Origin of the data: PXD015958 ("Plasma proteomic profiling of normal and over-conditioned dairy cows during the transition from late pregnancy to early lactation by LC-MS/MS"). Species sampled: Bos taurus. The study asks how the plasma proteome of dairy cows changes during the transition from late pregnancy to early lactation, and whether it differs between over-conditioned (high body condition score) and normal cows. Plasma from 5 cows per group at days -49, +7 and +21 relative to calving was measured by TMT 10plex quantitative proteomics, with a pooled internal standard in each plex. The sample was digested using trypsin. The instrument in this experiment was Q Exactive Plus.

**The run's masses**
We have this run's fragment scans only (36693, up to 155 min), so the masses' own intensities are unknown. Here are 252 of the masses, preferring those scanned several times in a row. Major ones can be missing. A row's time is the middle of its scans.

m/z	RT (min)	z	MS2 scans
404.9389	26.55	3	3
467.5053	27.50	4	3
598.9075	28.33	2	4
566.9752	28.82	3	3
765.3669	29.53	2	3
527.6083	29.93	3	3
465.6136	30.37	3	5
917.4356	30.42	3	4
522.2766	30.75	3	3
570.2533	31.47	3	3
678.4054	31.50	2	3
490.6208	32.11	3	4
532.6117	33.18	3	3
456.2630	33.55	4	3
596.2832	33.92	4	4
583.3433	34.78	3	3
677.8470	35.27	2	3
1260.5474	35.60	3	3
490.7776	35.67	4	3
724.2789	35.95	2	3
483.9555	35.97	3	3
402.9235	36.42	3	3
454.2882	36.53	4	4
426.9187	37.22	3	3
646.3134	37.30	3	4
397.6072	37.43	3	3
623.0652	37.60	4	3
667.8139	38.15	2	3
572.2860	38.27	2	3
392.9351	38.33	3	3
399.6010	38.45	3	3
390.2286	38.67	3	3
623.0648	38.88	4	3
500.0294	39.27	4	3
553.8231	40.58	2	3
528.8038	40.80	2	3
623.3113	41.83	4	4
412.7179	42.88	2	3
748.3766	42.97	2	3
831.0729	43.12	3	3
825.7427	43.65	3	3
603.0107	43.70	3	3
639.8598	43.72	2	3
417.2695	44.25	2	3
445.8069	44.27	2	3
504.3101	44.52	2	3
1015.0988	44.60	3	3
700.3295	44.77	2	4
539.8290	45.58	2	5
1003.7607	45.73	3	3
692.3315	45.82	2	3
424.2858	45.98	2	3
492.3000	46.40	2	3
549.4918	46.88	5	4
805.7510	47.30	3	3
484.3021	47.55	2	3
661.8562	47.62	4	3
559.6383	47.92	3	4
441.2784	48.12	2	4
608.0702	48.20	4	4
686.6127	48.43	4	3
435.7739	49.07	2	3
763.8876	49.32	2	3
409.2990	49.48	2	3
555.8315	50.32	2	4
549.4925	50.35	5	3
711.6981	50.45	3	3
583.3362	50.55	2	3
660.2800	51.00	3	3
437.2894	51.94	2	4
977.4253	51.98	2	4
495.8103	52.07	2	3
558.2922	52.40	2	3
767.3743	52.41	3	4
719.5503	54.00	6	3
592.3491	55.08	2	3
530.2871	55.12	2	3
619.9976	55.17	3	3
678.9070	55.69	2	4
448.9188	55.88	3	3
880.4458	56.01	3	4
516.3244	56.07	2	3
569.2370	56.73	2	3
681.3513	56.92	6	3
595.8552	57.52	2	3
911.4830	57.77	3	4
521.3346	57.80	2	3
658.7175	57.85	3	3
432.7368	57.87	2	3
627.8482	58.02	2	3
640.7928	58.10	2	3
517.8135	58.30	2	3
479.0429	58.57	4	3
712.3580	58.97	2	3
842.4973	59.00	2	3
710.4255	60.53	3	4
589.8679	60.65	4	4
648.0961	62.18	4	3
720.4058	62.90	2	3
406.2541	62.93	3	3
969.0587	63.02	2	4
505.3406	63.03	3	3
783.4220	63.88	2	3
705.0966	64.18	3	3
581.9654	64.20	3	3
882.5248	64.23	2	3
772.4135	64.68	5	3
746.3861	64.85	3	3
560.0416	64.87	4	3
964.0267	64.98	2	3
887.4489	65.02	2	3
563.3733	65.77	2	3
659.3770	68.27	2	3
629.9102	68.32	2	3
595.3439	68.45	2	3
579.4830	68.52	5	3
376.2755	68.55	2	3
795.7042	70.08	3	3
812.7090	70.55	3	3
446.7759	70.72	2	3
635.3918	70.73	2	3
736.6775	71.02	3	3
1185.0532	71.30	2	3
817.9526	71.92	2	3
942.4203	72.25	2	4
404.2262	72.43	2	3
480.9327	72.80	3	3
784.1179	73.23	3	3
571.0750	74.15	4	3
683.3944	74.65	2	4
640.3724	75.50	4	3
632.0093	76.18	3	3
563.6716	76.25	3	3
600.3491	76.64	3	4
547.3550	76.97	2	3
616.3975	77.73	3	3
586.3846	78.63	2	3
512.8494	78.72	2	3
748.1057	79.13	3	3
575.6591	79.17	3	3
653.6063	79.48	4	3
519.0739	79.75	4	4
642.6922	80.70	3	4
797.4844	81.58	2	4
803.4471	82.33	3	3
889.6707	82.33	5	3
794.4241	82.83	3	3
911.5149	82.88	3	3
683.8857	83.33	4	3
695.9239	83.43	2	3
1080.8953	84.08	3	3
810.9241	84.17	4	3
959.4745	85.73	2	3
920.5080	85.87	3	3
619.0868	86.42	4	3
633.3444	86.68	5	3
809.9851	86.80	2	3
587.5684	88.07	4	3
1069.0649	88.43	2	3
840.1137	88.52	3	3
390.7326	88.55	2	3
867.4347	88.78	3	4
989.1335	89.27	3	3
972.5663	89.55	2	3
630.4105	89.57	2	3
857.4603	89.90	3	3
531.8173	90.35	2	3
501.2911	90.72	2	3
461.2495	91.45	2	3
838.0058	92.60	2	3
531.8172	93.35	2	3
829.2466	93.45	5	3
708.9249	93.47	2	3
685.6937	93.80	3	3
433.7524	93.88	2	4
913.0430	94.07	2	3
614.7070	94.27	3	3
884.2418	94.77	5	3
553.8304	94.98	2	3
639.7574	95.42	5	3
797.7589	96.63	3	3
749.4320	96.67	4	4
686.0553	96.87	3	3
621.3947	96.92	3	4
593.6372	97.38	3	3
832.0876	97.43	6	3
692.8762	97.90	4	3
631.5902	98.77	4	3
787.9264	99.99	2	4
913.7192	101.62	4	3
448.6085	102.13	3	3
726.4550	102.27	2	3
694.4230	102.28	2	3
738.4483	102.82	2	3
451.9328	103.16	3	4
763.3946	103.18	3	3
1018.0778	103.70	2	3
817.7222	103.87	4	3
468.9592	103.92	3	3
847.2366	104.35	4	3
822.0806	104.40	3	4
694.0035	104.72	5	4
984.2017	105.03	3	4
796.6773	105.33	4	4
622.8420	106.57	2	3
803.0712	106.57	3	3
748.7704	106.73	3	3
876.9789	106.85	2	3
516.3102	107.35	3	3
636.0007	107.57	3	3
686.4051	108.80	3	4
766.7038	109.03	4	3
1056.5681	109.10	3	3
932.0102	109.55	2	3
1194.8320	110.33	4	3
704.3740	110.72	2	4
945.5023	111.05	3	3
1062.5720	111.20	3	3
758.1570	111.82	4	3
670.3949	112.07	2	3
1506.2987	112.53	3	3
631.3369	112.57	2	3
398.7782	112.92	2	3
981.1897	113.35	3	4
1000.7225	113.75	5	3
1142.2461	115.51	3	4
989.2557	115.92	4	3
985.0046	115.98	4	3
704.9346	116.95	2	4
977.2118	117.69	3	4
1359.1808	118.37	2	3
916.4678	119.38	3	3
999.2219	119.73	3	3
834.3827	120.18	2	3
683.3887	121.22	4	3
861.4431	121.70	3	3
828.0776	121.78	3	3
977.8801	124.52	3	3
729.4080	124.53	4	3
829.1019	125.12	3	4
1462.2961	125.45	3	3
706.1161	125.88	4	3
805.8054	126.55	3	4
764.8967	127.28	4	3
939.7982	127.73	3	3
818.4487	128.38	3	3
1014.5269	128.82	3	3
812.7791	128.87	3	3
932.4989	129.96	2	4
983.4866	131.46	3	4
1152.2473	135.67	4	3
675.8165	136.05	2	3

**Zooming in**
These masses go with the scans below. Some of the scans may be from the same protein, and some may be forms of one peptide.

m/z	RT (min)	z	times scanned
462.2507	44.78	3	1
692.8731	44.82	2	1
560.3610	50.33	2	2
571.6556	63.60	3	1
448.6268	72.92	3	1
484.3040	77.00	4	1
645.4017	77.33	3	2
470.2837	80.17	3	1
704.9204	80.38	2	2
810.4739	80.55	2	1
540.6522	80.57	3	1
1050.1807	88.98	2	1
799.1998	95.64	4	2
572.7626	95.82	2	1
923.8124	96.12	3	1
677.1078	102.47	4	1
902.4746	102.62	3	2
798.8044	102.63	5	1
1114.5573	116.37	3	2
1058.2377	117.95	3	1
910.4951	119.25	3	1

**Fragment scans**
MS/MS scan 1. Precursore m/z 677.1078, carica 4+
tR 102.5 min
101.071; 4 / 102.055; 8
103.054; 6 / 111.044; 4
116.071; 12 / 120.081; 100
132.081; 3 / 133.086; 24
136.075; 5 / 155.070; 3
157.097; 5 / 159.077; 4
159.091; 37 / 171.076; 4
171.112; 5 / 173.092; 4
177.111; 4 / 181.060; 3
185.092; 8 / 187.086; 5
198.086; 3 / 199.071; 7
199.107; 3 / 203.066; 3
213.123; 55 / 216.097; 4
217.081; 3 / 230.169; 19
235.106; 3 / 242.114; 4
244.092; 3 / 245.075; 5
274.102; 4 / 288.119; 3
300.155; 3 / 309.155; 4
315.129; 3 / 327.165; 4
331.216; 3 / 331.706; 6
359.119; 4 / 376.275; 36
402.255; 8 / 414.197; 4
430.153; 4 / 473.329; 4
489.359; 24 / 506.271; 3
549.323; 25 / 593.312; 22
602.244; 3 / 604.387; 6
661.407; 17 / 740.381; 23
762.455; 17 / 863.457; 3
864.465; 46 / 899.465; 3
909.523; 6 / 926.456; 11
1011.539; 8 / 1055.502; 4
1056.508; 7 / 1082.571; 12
Explained peaks: 102.055 (imm(E)), 120.081 (imm(F)), 159.077 (int(TG)), 173.092 (int(TA)), 203.066 (int(SD)), 216.097 (int(EN-CO)), 217.081 (int(DE-CO)), 230.169 (tag ion), 244.092 (int(EN)), 245.075 (int(DE)), 274.102 (int(TGD)), 288.119 (int(TAD)), 315.129 (int(ENA)), 331.216 (b_1), 359.119 (int(DEN)), 376.275 (y_1), 402.255 (b_2), 430.153 (int(ADEN)), 489.359 (y_2), 549.323 (b_3), 604.387 (y_3), 661.407 (y_4), 762.455 (y_5), 864.465 (b_6), 909.523 (y_6), 1011.539 (b_7), 1082.571 (b_8)
Candidates:
* (tmt)-TAFISDFAITADENAFTGDIK(tmt): 99%
From: Inter-alpha-trypsin inhibitor heavy chain H1 (ITIH1, Q0VCM5)
Further peaks fit a co-eluting peptide: (tmt)-FTDFWESATSPTQSPP [z=3] - 116.071 (y_1), 213.123 (y_2), 300.155 (y_3), 593.312 (b_3), 740.381 (b_4), 926.456 (b_5), 1055.502 (b_6)

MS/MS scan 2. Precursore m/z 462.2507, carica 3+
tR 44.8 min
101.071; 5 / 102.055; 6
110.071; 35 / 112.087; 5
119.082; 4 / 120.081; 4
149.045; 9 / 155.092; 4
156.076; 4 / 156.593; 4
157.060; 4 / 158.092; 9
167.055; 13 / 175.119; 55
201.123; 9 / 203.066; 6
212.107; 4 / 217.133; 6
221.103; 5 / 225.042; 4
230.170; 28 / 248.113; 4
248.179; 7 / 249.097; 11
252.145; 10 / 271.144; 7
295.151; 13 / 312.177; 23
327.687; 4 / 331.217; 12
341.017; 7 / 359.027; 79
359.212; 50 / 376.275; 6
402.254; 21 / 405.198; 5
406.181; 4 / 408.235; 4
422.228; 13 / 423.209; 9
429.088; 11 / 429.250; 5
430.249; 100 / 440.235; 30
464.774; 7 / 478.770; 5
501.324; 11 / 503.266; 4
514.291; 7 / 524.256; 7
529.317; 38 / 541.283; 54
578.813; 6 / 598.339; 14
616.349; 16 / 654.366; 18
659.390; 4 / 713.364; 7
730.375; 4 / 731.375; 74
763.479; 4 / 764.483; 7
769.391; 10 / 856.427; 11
Explained peaks: 101.071 (imm(Q)), 102.055 (imm(E)), 110.071 (imm(H)), 112.087 (imm(R-NH3)), 156.593 (y_2++), 158.092 (y_1-NH3), 175.119 (y_1), 203.066 (int(SD)), 212.107 (y_3-NH3++), 230.170 (tag ion), 271.144 (y_4++), 295.151 (y_2-NH3), 312.177 (y_2), 327.687 (y_5++), 331.217 (a_1), 359.212 (b_1), 402.254 (a_2), 422.228 (y_3-H2O), 423.209 (y_3-NH3), 430.249 (b_2), 440.235 (y_3), 501.324 (a_3), 524.256 (y_4-NH3), 529.317 (b_3), 541.283 (y_4), 598.339 (b_4-H2O), 616.349 (b_4), 654.366 (y_5), 713.364 (b_5-H2O), 731.375 (b_5), 769.391 (y_6), 856.427 (y_7)
Candidates:
* (tmt)-EAVSDLTQHR: 99%
From: Inter-alpha-trypsin inhibitor heavy chain H1 (ITIH1, Q0VCM5)

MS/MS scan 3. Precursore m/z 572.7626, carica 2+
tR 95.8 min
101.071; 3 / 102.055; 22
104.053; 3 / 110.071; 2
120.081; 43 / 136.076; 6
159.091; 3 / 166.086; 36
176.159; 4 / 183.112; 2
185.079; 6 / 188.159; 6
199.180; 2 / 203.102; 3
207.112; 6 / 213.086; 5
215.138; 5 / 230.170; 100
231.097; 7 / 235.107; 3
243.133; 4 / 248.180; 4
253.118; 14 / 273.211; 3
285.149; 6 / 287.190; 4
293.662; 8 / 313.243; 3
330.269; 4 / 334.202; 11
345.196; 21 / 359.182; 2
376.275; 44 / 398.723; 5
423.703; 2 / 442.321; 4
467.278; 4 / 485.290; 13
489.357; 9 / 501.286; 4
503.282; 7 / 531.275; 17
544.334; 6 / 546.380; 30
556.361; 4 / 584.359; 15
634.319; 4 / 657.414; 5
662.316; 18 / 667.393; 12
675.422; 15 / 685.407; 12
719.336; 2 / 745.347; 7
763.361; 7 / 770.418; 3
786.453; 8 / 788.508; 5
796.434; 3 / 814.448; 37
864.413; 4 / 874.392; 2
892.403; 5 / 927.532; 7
Explained peaks: 102.055 (imm(E)), 104.053 (imm(M)), 120.081 (imm(F)), 159.091 (imm(W)), 166.086 (y_1), 230.170 (tag ion), 235.107 (y_2-H2O), 253.118 (y_2), 345.196 (b_1), 503.282 (a_2), 531.275 (b_2), 634.319 (a_3), 662.316 (b_3), 745.347 (b_4-H2O), 763.361 (b_4), 864.413 (a_5), 874.392 (b_5-H2O), 892.403 (b_5)
Candidates:
* (tmt)-DWMTESF: 99%
From: Apolipoprotein C-III (APOC3, P19035)

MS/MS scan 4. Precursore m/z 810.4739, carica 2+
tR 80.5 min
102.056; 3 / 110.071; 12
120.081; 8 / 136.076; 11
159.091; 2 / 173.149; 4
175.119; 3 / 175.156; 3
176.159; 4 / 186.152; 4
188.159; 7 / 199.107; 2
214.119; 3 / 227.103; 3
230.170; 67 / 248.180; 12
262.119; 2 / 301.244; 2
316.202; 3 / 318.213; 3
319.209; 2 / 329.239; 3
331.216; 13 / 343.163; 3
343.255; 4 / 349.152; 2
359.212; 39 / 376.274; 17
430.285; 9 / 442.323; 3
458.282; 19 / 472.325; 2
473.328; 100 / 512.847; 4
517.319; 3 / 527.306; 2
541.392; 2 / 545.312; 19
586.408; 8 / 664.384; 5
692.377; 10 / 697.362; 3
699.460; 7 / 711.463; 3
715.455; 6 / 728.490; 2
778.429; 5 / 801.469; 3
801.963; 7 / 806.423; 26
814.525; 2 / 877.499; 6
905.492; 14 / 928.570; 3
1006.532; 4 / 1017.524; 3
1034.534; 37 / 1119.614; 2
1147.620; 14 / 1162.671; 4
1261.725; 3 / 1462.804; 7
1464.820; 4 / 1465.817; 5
Explained peaks: 102.056 (imm(E)), 120.081 (imm(F)), 214.119 (int(NV)), 230.170 (tag ion), 262.119 (int(FN)), 331.216 (a_1), 343.163 (int(NVE)), 349.152 (int(SFN)), 359.212 (b_1), 376.274 (y_1), 430.285 (a_2), 458.282 (b_2), 473.328 (y_2), 517.319 (a_3), 527.306 (b_3-H2O), 545.312 (b_3), 586.408 (y_3), 664.384 (a_4), 692.377 (b_4), 715.455 (y_4), 778.429 (a_5), 801.469 (parent-H2O++), 801.963 (parent-NH3++), 806.423 (b_5), 814.525 (y_5), 877.499 (a_6), 905.492 (b_6), 928.570 (y_6), 1006.532 (a_7), 1034.534 (b_7), 1147.620 (b_8), 1162.671 (y_8), 1261.725 (y_9)
Candidates:
* (tmt)-EVSFNVEIPK(tmt): 99%
From: Inter-alpha-trypsin inhibitor heavy chain H1 (ITIH1, Q0VCM5)

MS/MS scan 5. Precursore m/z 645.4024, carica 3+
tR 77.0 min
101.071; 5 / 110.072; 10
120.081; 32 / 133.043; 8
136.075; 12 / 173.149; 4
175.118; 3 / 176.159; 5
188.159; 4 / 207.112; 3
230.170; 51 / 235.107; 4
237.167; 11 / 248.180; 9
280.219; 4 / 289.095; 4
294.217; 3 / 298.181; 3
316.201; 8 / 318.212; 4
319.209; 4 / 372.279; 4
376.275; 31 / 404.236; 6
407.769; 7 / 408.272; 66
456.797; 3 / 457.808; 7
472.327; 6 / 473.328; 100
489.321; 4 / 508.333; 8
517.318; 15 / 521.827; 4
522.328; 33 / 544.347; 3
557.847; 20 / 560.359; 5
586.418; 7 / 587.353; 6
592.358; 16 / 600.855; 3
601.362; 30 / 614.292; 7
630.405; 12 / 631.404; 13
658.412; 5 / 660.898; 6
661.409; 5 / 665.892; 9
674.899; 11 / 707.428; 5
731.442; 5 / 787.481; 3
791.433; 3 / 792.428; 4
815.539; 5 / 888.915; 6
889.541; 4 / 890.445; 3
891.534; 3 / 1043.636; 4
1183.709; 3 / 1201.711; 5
Explained peaks: 120.081 (imm(F)), 207.112 (int(SF-CO)), 230.170 (tag ion), 235.107 (int(SF)), 237.167 (y_2++), 294.217 (b_1++), 376.275 (y_1), 408.272 (b_3++), 457.808 (b_4++), 473.328 (y_2), 522.328 (b_5++), 557.847 (b_6++), 586.418 (y_3), 592.358 (b_7-H2O++), 601.362 (b_7++), 665.892 (b_8-H2O++), 674.899 (b_8++), 731.442 (b_9++), 815.539 (b_3), 1043.636 (b_5), 1183.709 (b_7-H2O), 1201.711 (b_7)
Candidates:
* (tmt)-K(tmt)LDVEASFLPK(tmt): 99%
From: Inter-alpha-trypsin inhibitor heavy chain H1 (ITIH1, Q0VCM5)

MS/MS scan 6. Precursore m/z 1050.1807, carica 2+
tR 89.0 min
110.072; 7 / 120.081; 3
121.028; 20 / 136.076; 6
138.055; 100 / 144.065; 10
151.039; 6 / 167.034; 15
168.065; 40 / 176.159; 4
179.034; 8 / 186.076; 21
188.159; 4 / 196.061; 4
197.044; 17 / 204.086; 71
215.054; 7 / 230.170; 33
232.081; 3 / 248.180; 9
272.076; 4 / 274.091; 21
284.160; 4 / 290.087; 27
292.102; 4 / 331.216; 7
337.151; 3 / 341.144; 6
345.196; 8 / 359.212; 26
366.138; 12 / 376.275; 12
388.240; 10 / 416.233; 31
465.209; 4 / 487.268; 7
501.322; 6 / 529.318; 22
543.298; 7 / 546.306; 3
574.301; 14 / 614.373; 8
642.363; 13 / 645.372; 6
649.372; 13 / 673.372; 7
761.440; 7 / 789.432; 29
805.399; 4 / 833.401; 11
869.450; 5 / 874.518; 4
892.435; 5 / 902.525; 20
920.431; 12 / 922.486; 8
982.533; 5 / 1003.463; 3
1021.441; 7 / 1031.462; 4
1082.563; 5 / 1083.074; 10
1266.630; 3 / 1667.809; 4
Explained peaks: none
Candidates: unidentified

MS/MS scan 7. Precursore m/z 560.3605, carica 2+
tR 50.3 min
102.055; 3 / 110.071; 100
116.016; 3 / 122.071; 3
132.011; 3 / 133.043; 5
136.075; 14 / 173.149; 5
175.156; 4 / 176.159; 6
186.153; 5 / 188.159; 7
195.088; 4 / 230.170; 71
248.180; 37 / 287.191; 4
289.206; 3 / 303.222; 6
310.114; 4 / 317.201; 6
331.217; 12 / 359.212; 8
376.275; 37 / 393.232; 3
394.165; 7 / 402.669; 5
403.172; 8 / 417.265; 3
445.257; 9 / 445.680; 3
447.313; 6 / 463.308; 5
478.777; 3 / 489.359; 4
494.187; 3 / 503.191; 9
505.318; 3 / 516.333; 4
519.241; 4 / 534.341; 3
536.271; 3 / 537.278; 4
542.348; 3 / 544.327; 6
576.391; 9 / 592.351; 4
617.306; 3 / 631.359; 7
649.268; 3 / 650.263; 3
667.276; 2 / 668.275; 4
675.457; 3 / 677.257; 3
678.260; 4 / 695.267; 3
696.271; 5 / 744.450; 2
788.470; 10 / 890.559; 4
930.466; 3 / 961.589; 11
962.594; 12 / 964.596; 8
Explained peaks: none
Candidates: unidentified

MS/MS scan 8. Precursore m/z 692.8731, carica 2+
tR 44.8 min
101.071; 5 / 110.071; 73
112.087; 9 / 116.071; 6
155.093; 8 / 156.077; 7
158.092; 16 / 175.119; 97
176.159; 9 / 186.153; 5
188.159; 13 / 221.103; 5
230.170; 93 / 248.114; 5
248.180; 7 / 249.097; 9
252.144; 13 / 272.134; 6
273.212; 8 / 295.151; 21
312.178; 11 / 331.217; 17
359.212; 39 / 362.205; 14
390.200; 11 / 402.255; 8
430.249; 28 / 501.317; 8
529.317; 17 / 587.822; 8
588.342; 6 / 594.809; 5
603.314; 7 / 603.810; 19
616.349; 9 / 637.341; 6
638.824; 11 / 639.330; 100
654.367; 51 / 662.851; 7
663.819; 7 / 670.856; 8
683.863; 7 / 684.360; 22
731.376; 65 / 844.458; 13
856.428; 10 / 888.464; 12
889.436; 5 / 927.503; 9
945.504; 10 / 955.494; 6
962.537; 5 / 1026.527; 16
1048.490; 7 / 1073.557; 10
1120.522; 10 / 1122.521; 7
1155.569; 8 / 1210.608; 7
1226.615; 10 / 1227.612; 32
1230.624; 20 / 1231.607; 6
Same neutral mass as scan 2, in a different charge state and at about the same time. Shared peaks include that scan's b_2, b_3, b_4, b_5, y_1, y_2, y_5 and y_7.
Explained peaks: 101.071 (imm(Q)), 110.071 (imm(H)), 112.087 (imm(R-NH3)), 158.092 (y_1-NH3), 175.119 (y_1), 230.170 (tag ion), 295.151 (y_2-NH3), 312.178 (y_2), 331.217 (a_1), 359.212 (b_1), 402.255 (a_2), 430.249 (b_2), 501.317 (a_3), 529.317 (b_3), 616.349 (b_4), 637.341 (y_5-NH3), 654.367 (y_5), 683.863 (parent-H2O++), 684.360 (parent-NH3++), 731.376 (b_5), 844.458 (b_6), 856.428 (y_7), 927.503 (b_7-H2O), 945.504 (b_7), 955.494 (y_8), 1026.527 (y_9), 1073.557 (b_8)
Candidates:
* (tmt)-EAVSDLTQHR: 99%
From: Inter-alpha-trypsin inhibitor heavy chain H1 (ITIH1, Q0VCM5)

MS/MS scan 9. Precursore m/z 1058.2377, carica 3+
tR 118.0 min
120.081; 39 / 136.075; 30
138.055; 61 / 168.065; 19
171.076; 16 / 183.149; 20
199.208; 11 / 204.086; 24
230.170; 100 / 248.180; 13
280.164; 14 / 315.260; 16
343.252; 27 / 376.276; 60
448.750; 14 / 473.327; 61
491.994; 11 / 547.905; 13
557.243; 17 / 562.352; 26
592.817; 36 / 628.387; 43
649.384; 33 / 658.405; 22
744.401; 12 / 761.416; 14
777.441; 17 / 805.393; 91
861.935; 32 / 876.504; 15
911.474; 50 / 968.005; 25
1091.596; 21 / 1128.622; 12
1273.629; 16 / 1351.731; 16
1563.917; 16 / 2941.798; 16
Explained peaks: 120.081 (imm(F)), 136.075 (imm(Y)), 230.170 (tag ion), 315.260 (a_1), 343.252 (b_1), 376.276 (y_1), 562.352 (y_2), 592.817 (b_9++), 628.387 (b_4), 649.384 (y_3), 777.441 (y_4), 805.393 (b_12++), 861.935 (b_13++), 876.504 (y_5), 911.474 (b_14++), 968.005 (b_15++), 1091.596 (y_8), 1351.731 (y_10), 1563.917 (y_12)
Candidates:
* (tmt)-ILGDMRPGDYFDLVLFGSAVQSWK(tmt): 99%
From: Inter-alpha-trypsin inhibitor heavy chain H1 (ITIH1, Q0VCM5)

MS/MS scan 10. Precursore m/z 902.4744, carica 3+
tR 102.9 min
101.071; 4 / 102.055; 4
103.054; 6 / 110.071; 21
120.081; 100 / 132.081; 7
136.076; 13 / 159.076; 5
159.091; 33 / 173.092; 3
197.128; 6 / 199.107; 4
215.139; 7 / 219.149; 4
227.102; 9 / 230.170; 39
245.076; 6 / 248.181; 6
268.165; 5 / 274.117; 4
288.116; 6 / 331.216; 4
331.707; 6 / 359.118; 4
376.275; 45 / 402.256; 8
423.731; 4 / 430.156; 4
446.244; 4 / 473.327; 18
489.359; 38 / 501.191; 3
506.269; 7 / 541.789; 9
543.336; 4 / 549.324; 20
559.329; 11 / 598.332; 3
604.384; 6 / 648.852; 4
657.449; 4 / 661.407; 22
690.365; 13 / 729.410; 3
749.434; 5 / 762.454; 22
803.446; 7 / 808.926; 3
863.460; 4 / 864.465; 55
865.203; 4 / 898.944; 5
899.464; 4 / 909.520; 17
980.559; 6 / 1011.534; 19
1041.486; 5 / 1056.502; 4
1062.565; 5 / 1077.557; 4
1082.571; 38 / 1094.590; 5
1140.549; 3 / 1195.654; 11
The same neutral mass as scan 1, at another charge and at about the same time. The peaks in common include that scan's b_7, b_8, y_1, y_2, y_3, y_4, y_5 and y_6.
Explained peaks: 102.055 (imm(E)), 120.081 (imm(F)), 159.076 (int(TG)), 173.092 (int(TA)), 197.128 (int(IT-H2O)), 215.139 (int(IT)), 230.170 (tag ion), 245.076 (int(DE)), 288.116 (int(TAD)), 331.216 (b_1), 359.118 (int(DEN)), 376.275 (y_1), 402.256 (b_2), 430.156 (int(ADEN)), 489.359 (y_2), 549.324 (b_3), 604.384 (y_3), 661.407 (y_4), 749.434 (b_5), 762.454 (y_5), 864.465 (b_6), 909.520 (y_6), 980.559 (y_7), 1011.534 (b_7), 1082.571 (b_8), 1195.654 (b_9)
Candidates:
* (tmt)-TAFISDFAITADENAFTGDIK(tmt): 99%
From: Inter-alpha-trypsin inhibitor heavy chain H1 (ITIH1, Q0VCM5)

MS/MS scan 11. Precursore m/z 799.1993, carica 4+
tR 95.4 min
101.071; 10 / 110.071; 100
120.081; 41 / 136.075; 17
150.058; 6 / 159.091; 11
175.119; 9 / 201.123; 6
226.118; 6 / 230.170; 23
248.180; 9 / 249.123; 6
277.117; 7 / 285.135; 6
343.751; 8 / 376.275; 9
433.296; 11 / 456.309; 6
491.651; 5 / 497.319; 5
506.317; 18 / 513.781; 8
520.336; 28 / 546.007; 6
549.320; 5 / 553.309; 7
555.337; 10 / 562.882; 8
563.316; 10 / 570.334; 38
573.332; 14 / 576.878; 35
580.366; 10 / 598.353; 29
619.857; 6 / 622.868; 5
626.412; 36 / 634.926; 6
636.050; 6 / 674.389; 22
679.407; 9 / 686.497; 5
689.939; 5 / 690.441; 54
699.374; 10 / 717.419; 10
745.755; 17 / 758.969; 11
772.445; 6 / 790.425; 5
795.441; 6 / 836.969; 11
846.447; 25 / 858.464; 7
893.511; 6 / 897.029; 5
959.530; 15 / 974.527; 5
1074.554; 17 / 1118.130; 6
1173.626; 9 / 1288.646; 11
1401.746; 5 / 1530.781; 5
Explained peaks: 101.071 (imm(Q)), 110.071 (imm(H)), 120.081 (imm(F)), 175.119 (y_1), 226.118 (int(PQ)), 230.170 (tag ion), 249.123 (int(FE-CO)), 277.117 (int(FE)), 285.135 (int(HF)), 343.751 (b_2++), 456.309 (b_4++), 506.317 (b_9+++), 520.336 (b_5++), 553.309 (y_5-NH3), 555.337 (b_10+++), 570.334 (y_5), 576.878 (b_6++), 598.353 (b_11+++), 626.412 (b_7++), 636.050 (b_12+++), 674.389 (b_13+++), 686.497 (b_2), 690.441 (b_8++), 699.374 (y_6), 745.755 (b_15+++), 758.969 (b_9++), 846.447 (y_7), 897.029 (b_11++), 959.530 (y_8), 1074.554 (y_9), 1118.130 (b_15++), 1173.626 (y_10), 1288.646 (y_11), 1401.746 (y_12), 1530.781 (y_13)
Candidates:
* (tmt)-VK(tmt)PQQLVQHFEIDVDIFEPQGIR: 99%
From: Inter-alpha-trypsin inhibitor heavy chain H1 (ITIH1, Q0VCM5)

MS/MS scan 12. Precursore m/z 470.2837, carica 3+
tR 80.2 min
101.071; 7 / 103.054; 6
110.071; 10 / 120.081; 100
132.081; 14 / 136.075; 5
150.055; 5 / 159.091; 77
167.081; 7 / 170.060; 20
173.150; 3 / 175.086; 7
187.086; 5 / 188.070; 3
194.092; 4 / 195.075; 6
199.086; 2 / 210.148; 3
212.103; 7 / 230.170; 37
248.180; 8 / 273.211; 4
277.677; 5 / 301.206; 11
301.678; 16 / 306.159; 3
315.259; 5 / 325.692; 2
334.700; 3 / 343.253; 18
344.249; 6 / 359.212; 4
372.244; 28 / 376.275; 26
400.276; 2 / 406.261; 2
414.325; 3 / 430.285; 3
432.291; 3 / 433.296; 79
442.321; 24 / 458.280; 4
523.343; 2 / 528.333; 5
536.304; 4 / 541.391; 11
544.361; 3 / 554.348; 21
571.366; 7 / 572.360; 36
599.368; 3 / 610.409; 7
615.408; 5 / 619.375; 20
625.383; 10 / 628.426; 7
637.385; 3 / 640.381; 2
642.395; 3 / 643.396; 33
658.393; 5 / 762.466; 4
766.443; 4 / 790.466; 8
Explained peaks: 120.081 (imm(F)), 159.091 (imm(W)), 230.170 (tag ion), 273.211 (a_1), 301.206 (b_1), 301.678 (y_3-NH3++), 344.249 (a_2), 372.244 (b_2), 376.275 (y_1), 433.296 (y_2), 544.361 (a_4), 554.348 (b_4-H2O), 572.360 (b_4), 619.375 (y_3), 625.383 (b_5-H2O), 643.396 (b_5), 762.466 (a_6), 766.443 (y_4), 790.466 (b_6)
Candidates:
* (tmt)-AAVTAFWGK(tmt): 99%
From: Hemoglobin subunit beta (HBB, P02070) (or a close relative)

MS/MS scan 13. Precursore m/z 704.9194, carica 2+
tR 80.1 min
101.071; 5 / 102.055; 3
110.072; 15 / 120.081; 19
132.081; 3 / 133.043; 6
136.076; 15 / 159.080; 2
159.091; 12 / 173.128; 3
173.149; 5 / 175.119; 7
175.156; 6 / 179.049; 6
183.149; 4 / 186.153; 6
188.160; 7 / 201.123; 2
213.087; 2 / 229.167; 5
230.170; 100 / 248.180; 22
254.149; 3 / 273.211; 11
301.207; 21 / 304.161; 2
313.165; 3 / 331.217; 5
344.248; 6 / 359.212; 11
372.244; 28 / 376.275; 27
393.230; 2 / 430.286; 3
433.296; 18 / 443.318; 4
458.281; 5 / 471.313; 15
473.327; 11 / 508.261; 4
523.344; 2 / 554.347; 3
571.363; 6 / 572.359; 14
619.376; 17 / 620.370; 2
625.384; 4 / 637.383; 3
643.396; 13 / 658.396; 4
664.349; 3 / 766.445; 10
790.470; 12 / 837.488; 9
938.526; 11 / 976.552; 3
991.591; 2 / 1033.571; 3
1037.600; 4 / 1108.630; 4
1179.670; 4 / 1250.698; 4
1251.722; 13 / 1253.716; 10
The same neutral mass as scan 12, at another charge and at about the same time. The peaks in common include scan 12's b_2, b_4, b_5, b_6, y_1, y_2, y_3 and y_4.
Explained peaks: 120.081 (imm(F)), 159.091 (imm(W)), 173.128 (int(VT-CO)), 201.123 (int(VT)), 230.170 (tag ion), 273.211 (a_1), 301.207 (b_1), 344.248 (a_2), 372.244 (b_2), 376.275 (y_1), 433.296 (y_2), 443.318 (a_3), 471.313 (b_3), 554.347 (b_4-H2O), 572.359 (b_4), 619.376 (y_3), 625.384 (b_5-H2O), 643.396 (b_5), 766.445 (y_4), 790.470 (b_6), 837.488 (y_5), 938.526 (y_6), 976.552 (b_7), 1033.571 (b_8), 1037.600 (y_7), 1108.630 (y_8)
Candidates:
* (tmt)-AAVTAFWGK(tmt): 99%
From: Hemoglobin subunit beta (HBB, P02070) (or a close relative)

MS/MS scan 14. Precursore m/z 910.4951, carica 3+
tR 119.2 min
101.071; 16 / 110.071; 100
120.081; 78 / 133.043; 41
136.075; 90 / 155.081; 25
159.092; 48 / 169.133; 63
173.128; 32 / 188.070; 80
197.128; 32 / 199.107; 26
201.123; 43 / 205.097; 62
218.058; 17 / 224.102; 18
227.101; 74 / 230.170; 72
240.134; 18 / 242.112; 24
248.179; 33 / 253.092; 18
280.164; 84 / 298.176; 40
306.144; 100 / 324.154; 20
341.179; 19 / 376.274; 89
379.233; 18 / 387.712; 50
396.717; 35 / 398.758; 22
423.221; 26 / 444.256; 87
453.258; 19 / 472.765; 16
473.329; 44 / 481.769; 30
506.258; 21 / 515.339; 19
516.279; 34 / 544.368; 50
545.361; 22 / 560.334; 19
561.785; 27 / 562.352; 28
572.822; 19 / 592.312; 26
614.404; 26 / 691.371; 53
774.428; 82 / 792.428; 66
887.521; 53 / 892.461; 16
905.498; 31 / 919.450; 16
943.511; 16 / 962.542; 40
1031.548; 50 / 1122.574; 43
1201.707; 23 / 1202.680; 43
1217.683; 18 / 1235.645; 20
Explained peaks: none
Candidates: none found

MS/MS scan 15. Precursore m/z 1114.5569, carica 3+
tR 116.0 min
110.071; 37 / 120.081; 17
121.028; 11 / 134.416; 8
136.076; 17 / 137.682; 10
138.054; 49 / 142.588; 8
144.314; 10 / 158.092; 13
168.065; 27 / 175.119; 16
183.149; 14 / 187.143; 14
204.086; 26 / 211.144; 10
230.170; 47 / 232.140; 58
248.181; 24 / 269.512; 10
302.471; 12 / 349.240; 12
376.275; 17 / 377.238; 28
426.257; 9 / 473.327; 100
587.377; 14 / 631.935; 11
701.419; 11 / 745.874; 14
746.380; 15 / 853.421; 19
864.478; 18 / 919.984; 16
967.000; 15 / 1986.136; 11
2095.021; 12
Explained peaks: 110.071 (imm(H)), 120.081 (imm(F)), 136.076 (imm(Y)), 158.092 (y_1-NH3), 175.119 (y_1), 230.170 (tag ion), 232.140 (y_2), 349.240 (a_1), 377.238 (b_1), 587.377 (b_3), 745.874 (b_11++), 746.380 (b_11++ isotope), 864.478 (b_5)
Candidates:
* (tmt)-FPLYNLGFGHDVDLNFLEVMSLENN(deam)GR selected as M+1: 60%
From: Inter-alpha-trypsin inhibitor heavy chain H1 (ITIH1, Q0VCM5), if the peptide is right

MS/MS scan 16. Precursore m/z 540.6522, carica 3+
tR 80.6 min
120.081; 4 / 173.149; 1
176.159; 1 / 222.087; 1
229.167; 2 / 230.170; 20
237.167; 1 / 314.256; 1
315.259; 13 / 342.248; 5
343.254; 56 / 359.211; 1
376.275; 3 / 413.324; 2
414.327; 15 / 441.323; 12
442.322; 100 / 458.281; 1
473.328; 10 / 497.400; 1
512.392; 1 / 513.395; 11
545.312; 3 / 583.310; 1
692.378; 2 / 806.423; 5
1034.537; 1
The same neutral mass as scan 4, in a different charge state and at about the same time. Recurring here: that scan's b_1, b_2, b_3, b_4, b_5, b_7, y_1 and y_2.
Explained peaks: 120.081 (imm(F)), 230.170 (tag ion), 237.167 (y_2++), 359.211 (b_1), 376.275 (y_1), 458.281 (b_2), 473.328 (y_2), 545.312 (b_3), 692.378 (b_4), 806.423 (b_5), 1034.537 (b_7)
Candidates:
* (tmt)-EVSFNVEIPK(tmt): 90%
From: Inter-alpha-trypsin inhibitor heavy chain H1 (ITIH1, Q0VCM5)

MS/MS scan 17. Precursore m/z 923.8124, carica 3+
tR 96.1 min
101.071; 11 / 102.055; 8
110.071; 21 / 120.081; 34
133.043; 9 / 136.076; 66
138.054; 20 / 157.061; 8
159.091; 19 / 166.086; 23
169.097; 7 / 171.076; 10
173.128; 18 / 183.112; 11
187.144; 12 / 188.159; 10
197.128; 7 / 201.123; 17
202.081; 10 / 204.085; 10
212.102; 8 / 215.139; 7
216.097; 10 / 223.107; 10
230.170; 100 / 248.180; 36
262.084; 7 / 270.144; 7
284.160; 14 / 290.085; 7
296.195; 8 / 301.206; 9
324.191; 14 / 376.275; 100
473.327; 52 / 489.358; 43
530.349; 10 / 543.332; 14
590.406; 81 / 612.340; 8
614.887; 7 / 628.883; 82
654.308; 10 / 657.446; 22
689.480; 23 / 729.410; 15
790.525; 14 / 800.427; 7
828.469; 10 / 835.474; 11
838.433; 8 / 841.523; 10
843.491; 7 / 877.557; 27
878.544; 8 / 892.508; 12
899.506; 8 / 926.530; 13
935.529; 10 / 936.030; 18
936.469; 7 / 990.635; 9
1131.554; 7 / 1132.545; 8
Explained peaks: 102.055 (imm(E)), 136.076 (imm(Y)), 159.091 (imm(W)), 230.170 (tag ion), 301.206 (b_1), 376.275 (y_1), 489.358 (y_2), 543.332 (b_3), 657.446 (y_4), 729.410 (b_4)
Candidates:
* (tmt)-ALEWVGGIDNDGDTYYNPALK(tmt): 90%
From: Ig-like domain-containing protein (A0A3Q1M667)

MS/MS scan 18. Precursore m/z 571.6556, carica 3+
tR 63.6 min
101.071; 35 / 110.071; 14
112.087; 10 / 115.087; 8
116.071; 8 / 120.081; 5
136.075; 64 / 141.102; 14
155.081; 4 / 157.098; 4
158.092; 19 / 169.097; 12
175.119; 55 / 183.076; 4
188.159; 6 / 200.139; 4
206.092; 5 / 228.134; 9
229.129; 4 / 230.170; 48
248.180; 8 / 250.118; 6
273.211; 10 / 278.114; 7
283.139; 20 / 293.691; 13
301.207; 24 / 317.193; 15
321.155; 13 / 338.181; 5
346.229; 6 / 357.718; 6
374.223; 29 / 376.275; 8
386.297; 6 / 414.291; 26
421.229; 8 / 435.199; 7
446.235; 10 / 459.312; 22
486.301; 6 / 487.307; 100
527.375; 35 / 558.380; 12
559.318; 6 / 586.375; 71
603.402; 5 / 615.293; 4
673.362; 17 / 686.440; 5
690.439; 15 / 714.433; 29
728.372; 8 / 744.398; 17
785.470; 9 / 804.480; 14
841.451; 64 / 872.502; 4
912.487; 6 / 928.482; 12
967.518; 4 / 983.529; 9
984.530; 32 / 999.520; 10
Explained peaks: 101.071 (imm(Q)), 112.087 (imm(R-NH3)), 141.102 (int(PA-CO)), 158.092 (y_1-NH3), 169.097 (int(PA)), 175.119 (y_1), 200.139 (int(VQ-CO)), 228.134 (int(VQ)), 229.129 (y_2-NH3), 230.170 (tag ion), 283.139 (int(PAN)), 317.193 (y_3), 346.229 (a_2), 374.223 (b_2), 421.229 (y_8++), 446.235 (y_4), 459.312 (a_3), 487.307 (b_3), 558.380 (a_4), 559.318 (y_5), 586.375 (b_4), 673.362 (y_6), 686.440 (a_5), 714.433 (b_5), 744.398 (y_7), 785.470 (b_6), 841.451 (y_8), 872.502 (b_7), 928.482 (y_9), 999.520 (y_10)
Candidates:
* (tmt)-GSLVQASPANLEAAR: 99%
From: Inter-alpha-trypsin inhibitor heavy chain H1 (ITIH1, Q0VCM5)
Further peaks fit a co-eluting peptide: (tmt)-AILYNYR [z=2] - 338.181 (y_2), 414.291 (b_2), 527.375 (b_3), 690.439 (b_4), 728.372 (y_5), 804.480 (b_5)

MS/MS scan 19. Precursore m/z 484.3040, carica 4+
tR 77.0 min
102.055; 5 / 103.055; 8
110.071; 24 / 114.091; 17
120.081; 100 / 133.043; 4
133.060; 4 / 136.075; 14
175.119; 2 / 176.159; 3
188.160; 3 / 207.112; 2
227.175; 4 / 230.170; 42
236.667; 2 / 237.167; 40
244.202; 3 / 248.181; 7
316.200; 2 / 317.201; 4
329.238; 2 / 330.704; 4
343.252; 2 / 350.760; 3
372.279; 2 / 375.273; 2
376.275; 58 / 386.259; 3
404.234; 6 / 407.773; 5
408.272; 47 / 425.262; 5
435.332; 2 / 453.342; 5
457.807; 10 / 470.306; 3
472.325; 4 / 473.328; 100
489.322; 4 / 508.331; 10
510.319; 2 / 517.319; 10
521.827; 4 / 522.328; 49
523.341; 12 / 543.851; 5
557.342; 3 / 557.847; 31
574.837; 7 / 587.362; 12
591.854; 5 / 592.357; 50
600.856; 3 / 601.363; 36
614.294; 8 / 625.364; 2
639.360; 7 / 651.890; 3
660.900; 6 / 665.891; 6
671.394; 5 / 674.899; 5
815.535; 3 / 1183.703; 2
Same neutral mass as scan 5, in a different charge state and at about the same time. The peaks in common include that scan's b_4++, b_5++, b_6++, b_7++, b_8++, y_1, y_2 and y_2++.
Explained peaks: 102.055 (imm(E)), 120.081 (imm(F)), 230.170 (tag ion), 237.167 (y_2++), 350.760 (b_2++), 376.275 (y_1), 408.272 (b_3++), 457.807 (b_4++), 473.328 (y_2), 522.328 (b_5++), 557.847 (b_6++), 592.357 (b_7-H2O++), 601.363 (b_7++), 665.891 (b_8-H2O++), 674.899 (b_8++), 815.535 (b_3), 1183.703 (b_7-H2O)
Candidates:
* (tmt)-K(tmt)LDVEASFLPK(tmt): 99%
From: Inter-alpha-trypsin inhibitor heavy chain H1 (ITIH1, Q0VCM5)

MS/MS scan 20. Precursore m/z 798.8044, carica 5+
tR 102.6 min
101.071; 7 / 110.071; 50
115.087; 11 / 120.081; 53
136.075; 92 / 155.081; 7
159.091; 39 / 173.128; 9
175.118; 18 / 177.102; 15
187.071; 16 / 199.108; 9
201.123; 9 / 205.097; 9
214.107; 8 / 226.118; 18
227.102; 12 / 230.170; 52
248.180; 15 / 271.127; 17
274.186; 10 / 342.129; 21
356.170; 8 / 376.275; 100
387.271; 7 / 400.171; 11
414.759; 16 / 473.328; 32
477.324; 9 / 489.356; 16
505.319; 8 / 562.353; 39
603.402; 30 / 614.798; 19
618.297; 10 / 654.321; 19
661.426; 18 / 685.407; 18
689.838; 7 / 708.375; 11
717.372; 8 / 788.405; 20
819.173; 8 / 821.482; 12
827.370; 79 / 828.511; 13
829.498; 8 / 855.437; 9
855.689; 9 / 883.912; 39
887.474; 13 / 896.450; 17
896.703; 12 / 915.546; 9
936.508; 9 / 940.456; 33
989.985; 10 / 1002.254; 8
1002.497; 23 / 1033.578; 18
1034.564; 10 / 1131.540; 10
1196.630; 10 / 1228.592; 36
Explained peaks: 101.071 (imm(Q)), 110.071 (imm(H)), 120.081 (imm(F)), 136.075 (imm(Y)), 187.071 (int(DA)), 226.118 (int(PQ)), 230.170 (tag ion), 356.170 (int(FAH)), 376.275 (y_1), 414.759 (y_5++), 489.356 (y_2), 603.402 (y_3), 654.321 (b_9++), 689.838 (b_10++), 708.375 (b_4), 827.370 (b_12++), 828.511 (y_5), 883.912 (b_13++), 940.456 (b_14++), 989.985 (b_15++)
Candidates:
* (tmt)-VTYDVNRDDAC(cam)DLLVAN(deam)NYFAHFFAPQNLK(tmt): 35%
* (tmt)-VTYDVNRDDAC(cam)DLLVANN(deam)YFAHFFAPQNLK(tmt): 30%
* (tmt)-VTYDVNRDDAC(cam)DLLVANNYFAHFFAPQNLK(tmt) selected as M+1: 15%
From: Inter-alpha-trypsin inhibitor heavy chain H1 (ITIH1, Q0VCM5), if the peptide is right

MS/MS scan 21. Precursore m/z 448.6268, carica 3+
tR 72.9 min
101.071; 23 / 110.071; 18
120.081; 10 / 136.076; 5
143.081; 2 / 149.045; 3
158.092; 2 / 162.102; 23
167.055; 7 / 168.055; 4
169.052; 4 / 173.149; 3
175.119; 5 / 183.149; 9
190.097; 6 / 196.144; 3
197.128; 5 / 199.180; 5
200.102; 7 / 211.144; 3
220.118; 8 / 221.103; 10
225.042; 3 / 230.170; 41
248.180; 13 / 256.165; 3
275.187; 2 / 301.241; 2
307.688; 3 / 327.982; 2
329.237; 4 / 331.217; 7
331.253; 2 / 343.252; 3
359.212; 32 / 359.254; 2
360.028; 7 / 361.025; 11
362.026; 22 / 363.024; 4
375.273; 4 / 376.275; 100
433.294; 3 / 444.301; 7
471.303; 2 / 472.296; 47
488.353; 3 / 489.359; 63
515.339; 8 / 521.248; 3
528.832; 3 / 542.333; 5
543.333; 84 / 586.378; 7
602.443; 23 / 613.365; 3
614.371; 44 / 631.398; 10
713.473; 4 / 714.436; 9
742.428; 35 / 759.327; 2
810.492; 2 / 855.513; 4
Explained peaks: 101.071 (imm(Q)), 143.081 (int(AA)), 200.102 (int(AQ)), 230.170 (tag ion), 256.165 (int(LAA)), 331.217 (a_1), 359.212 (b_1), 376.275 (y_1), 444.301 (a_2), 472.296 (b_2), 489.359 (y_2), 515.339 (a_3), 543.333 (b_3), 586.378 (a_4), 602.443 (y_3), 614.371 (b_4), 713.473 (y_4-NH3), 714.436 (a_5), 742.428 (b_5), 855.513 (b_6)
Candidates:
* (tmt)-ELAAQLIK(tmt): 99%
From: Inter-alpha-trypsin inhibitor heavy chain H1 (ITIH1, Q0VCM5)

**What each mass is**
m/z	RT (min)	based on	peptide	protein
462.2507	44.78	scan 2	(tmt)-EAVSDLTQHR	ITIH1
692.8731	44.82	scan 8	(tmt)-EAVSDLTQHR	ITIH1
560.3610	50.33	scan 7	unknown	-
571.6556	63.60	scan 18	(tmt)-GSLVQASPANLEAAR	ITIH1
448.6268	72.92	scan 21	(tmt)-ELAAQLIK(tmt)	ITIH1
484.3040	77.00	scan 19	(tmt)-K(tmt)LDVEASFLPK(tmt)	ITIH1
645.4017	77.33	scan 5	(tmt)-K(tmt)LDVEASFLPK(tmt)	ITIH1
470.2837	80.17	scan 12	(tmt)-AAVTAFWGK(tmt)	HBB (or a close relative)
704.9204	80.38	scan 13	(tmt)-AAVTAFWGK(tmt)	HBB (or a close relative)
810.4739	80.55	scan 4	(tmt)-EVSFNVEIPK(tmt)	ITIH1
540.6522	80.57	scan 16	(tmt)-EVSFNVEIPK(tmt)	ITIH1
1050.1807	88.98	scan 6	unknown	-
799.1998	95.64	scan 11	(tmt)-VK(tmt)PQQLVQHFEIDVDIFEPQGIR	ITIH1
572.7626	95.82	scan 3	(tmt)-DWMTESF	APOC3
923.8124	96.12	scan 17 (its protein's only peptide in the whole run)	(tmt)-ALEWVGGIDNDGDTYYNPALK(tmt)	Ig-like domain-containing protein (A0A3Q1M667) (rests on one peptide)
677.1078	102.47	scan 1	(tmt)-TAFISDFAITADENAFTGDIK(tmt)	ITIH1
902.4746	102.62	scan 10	(tmt)-TAFISDFAITADENAFTGDIK(tmt)	ITIH1
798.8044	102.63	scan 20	(tmt)-VTYDVNRDDAC(cam)DLLVAN(deam)NYFAHFFAPQNLK(tmt) (only a guess)	ITIH1, if the peptide is right
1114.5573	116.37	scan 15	(tmt)-FPLYNLGFGHDVDLNFLEVMSLENN(deam)GR selected as M+1 (uncertain)	ITIH1, if the peptide is right
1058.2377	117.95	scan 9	(tmt)-ILGDMRPGDYFDLVLFGSAVQSWK(tmt)	ITIH1
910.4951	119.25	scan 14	unknown	-

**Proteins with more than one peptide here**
- Scans 1, 2, 4, 5, 8, 9, 10, 11, 16, 18, 19 and 21: 8 peptides of Inter-alpha-trypsin inhibitor heavy chain H1 (ITIH1, Q0VCM5). These scans cover residues 79-109, 176-217, 313-351 and 485-494 of its 906 residues. Scans 15 and 20 may belong here too.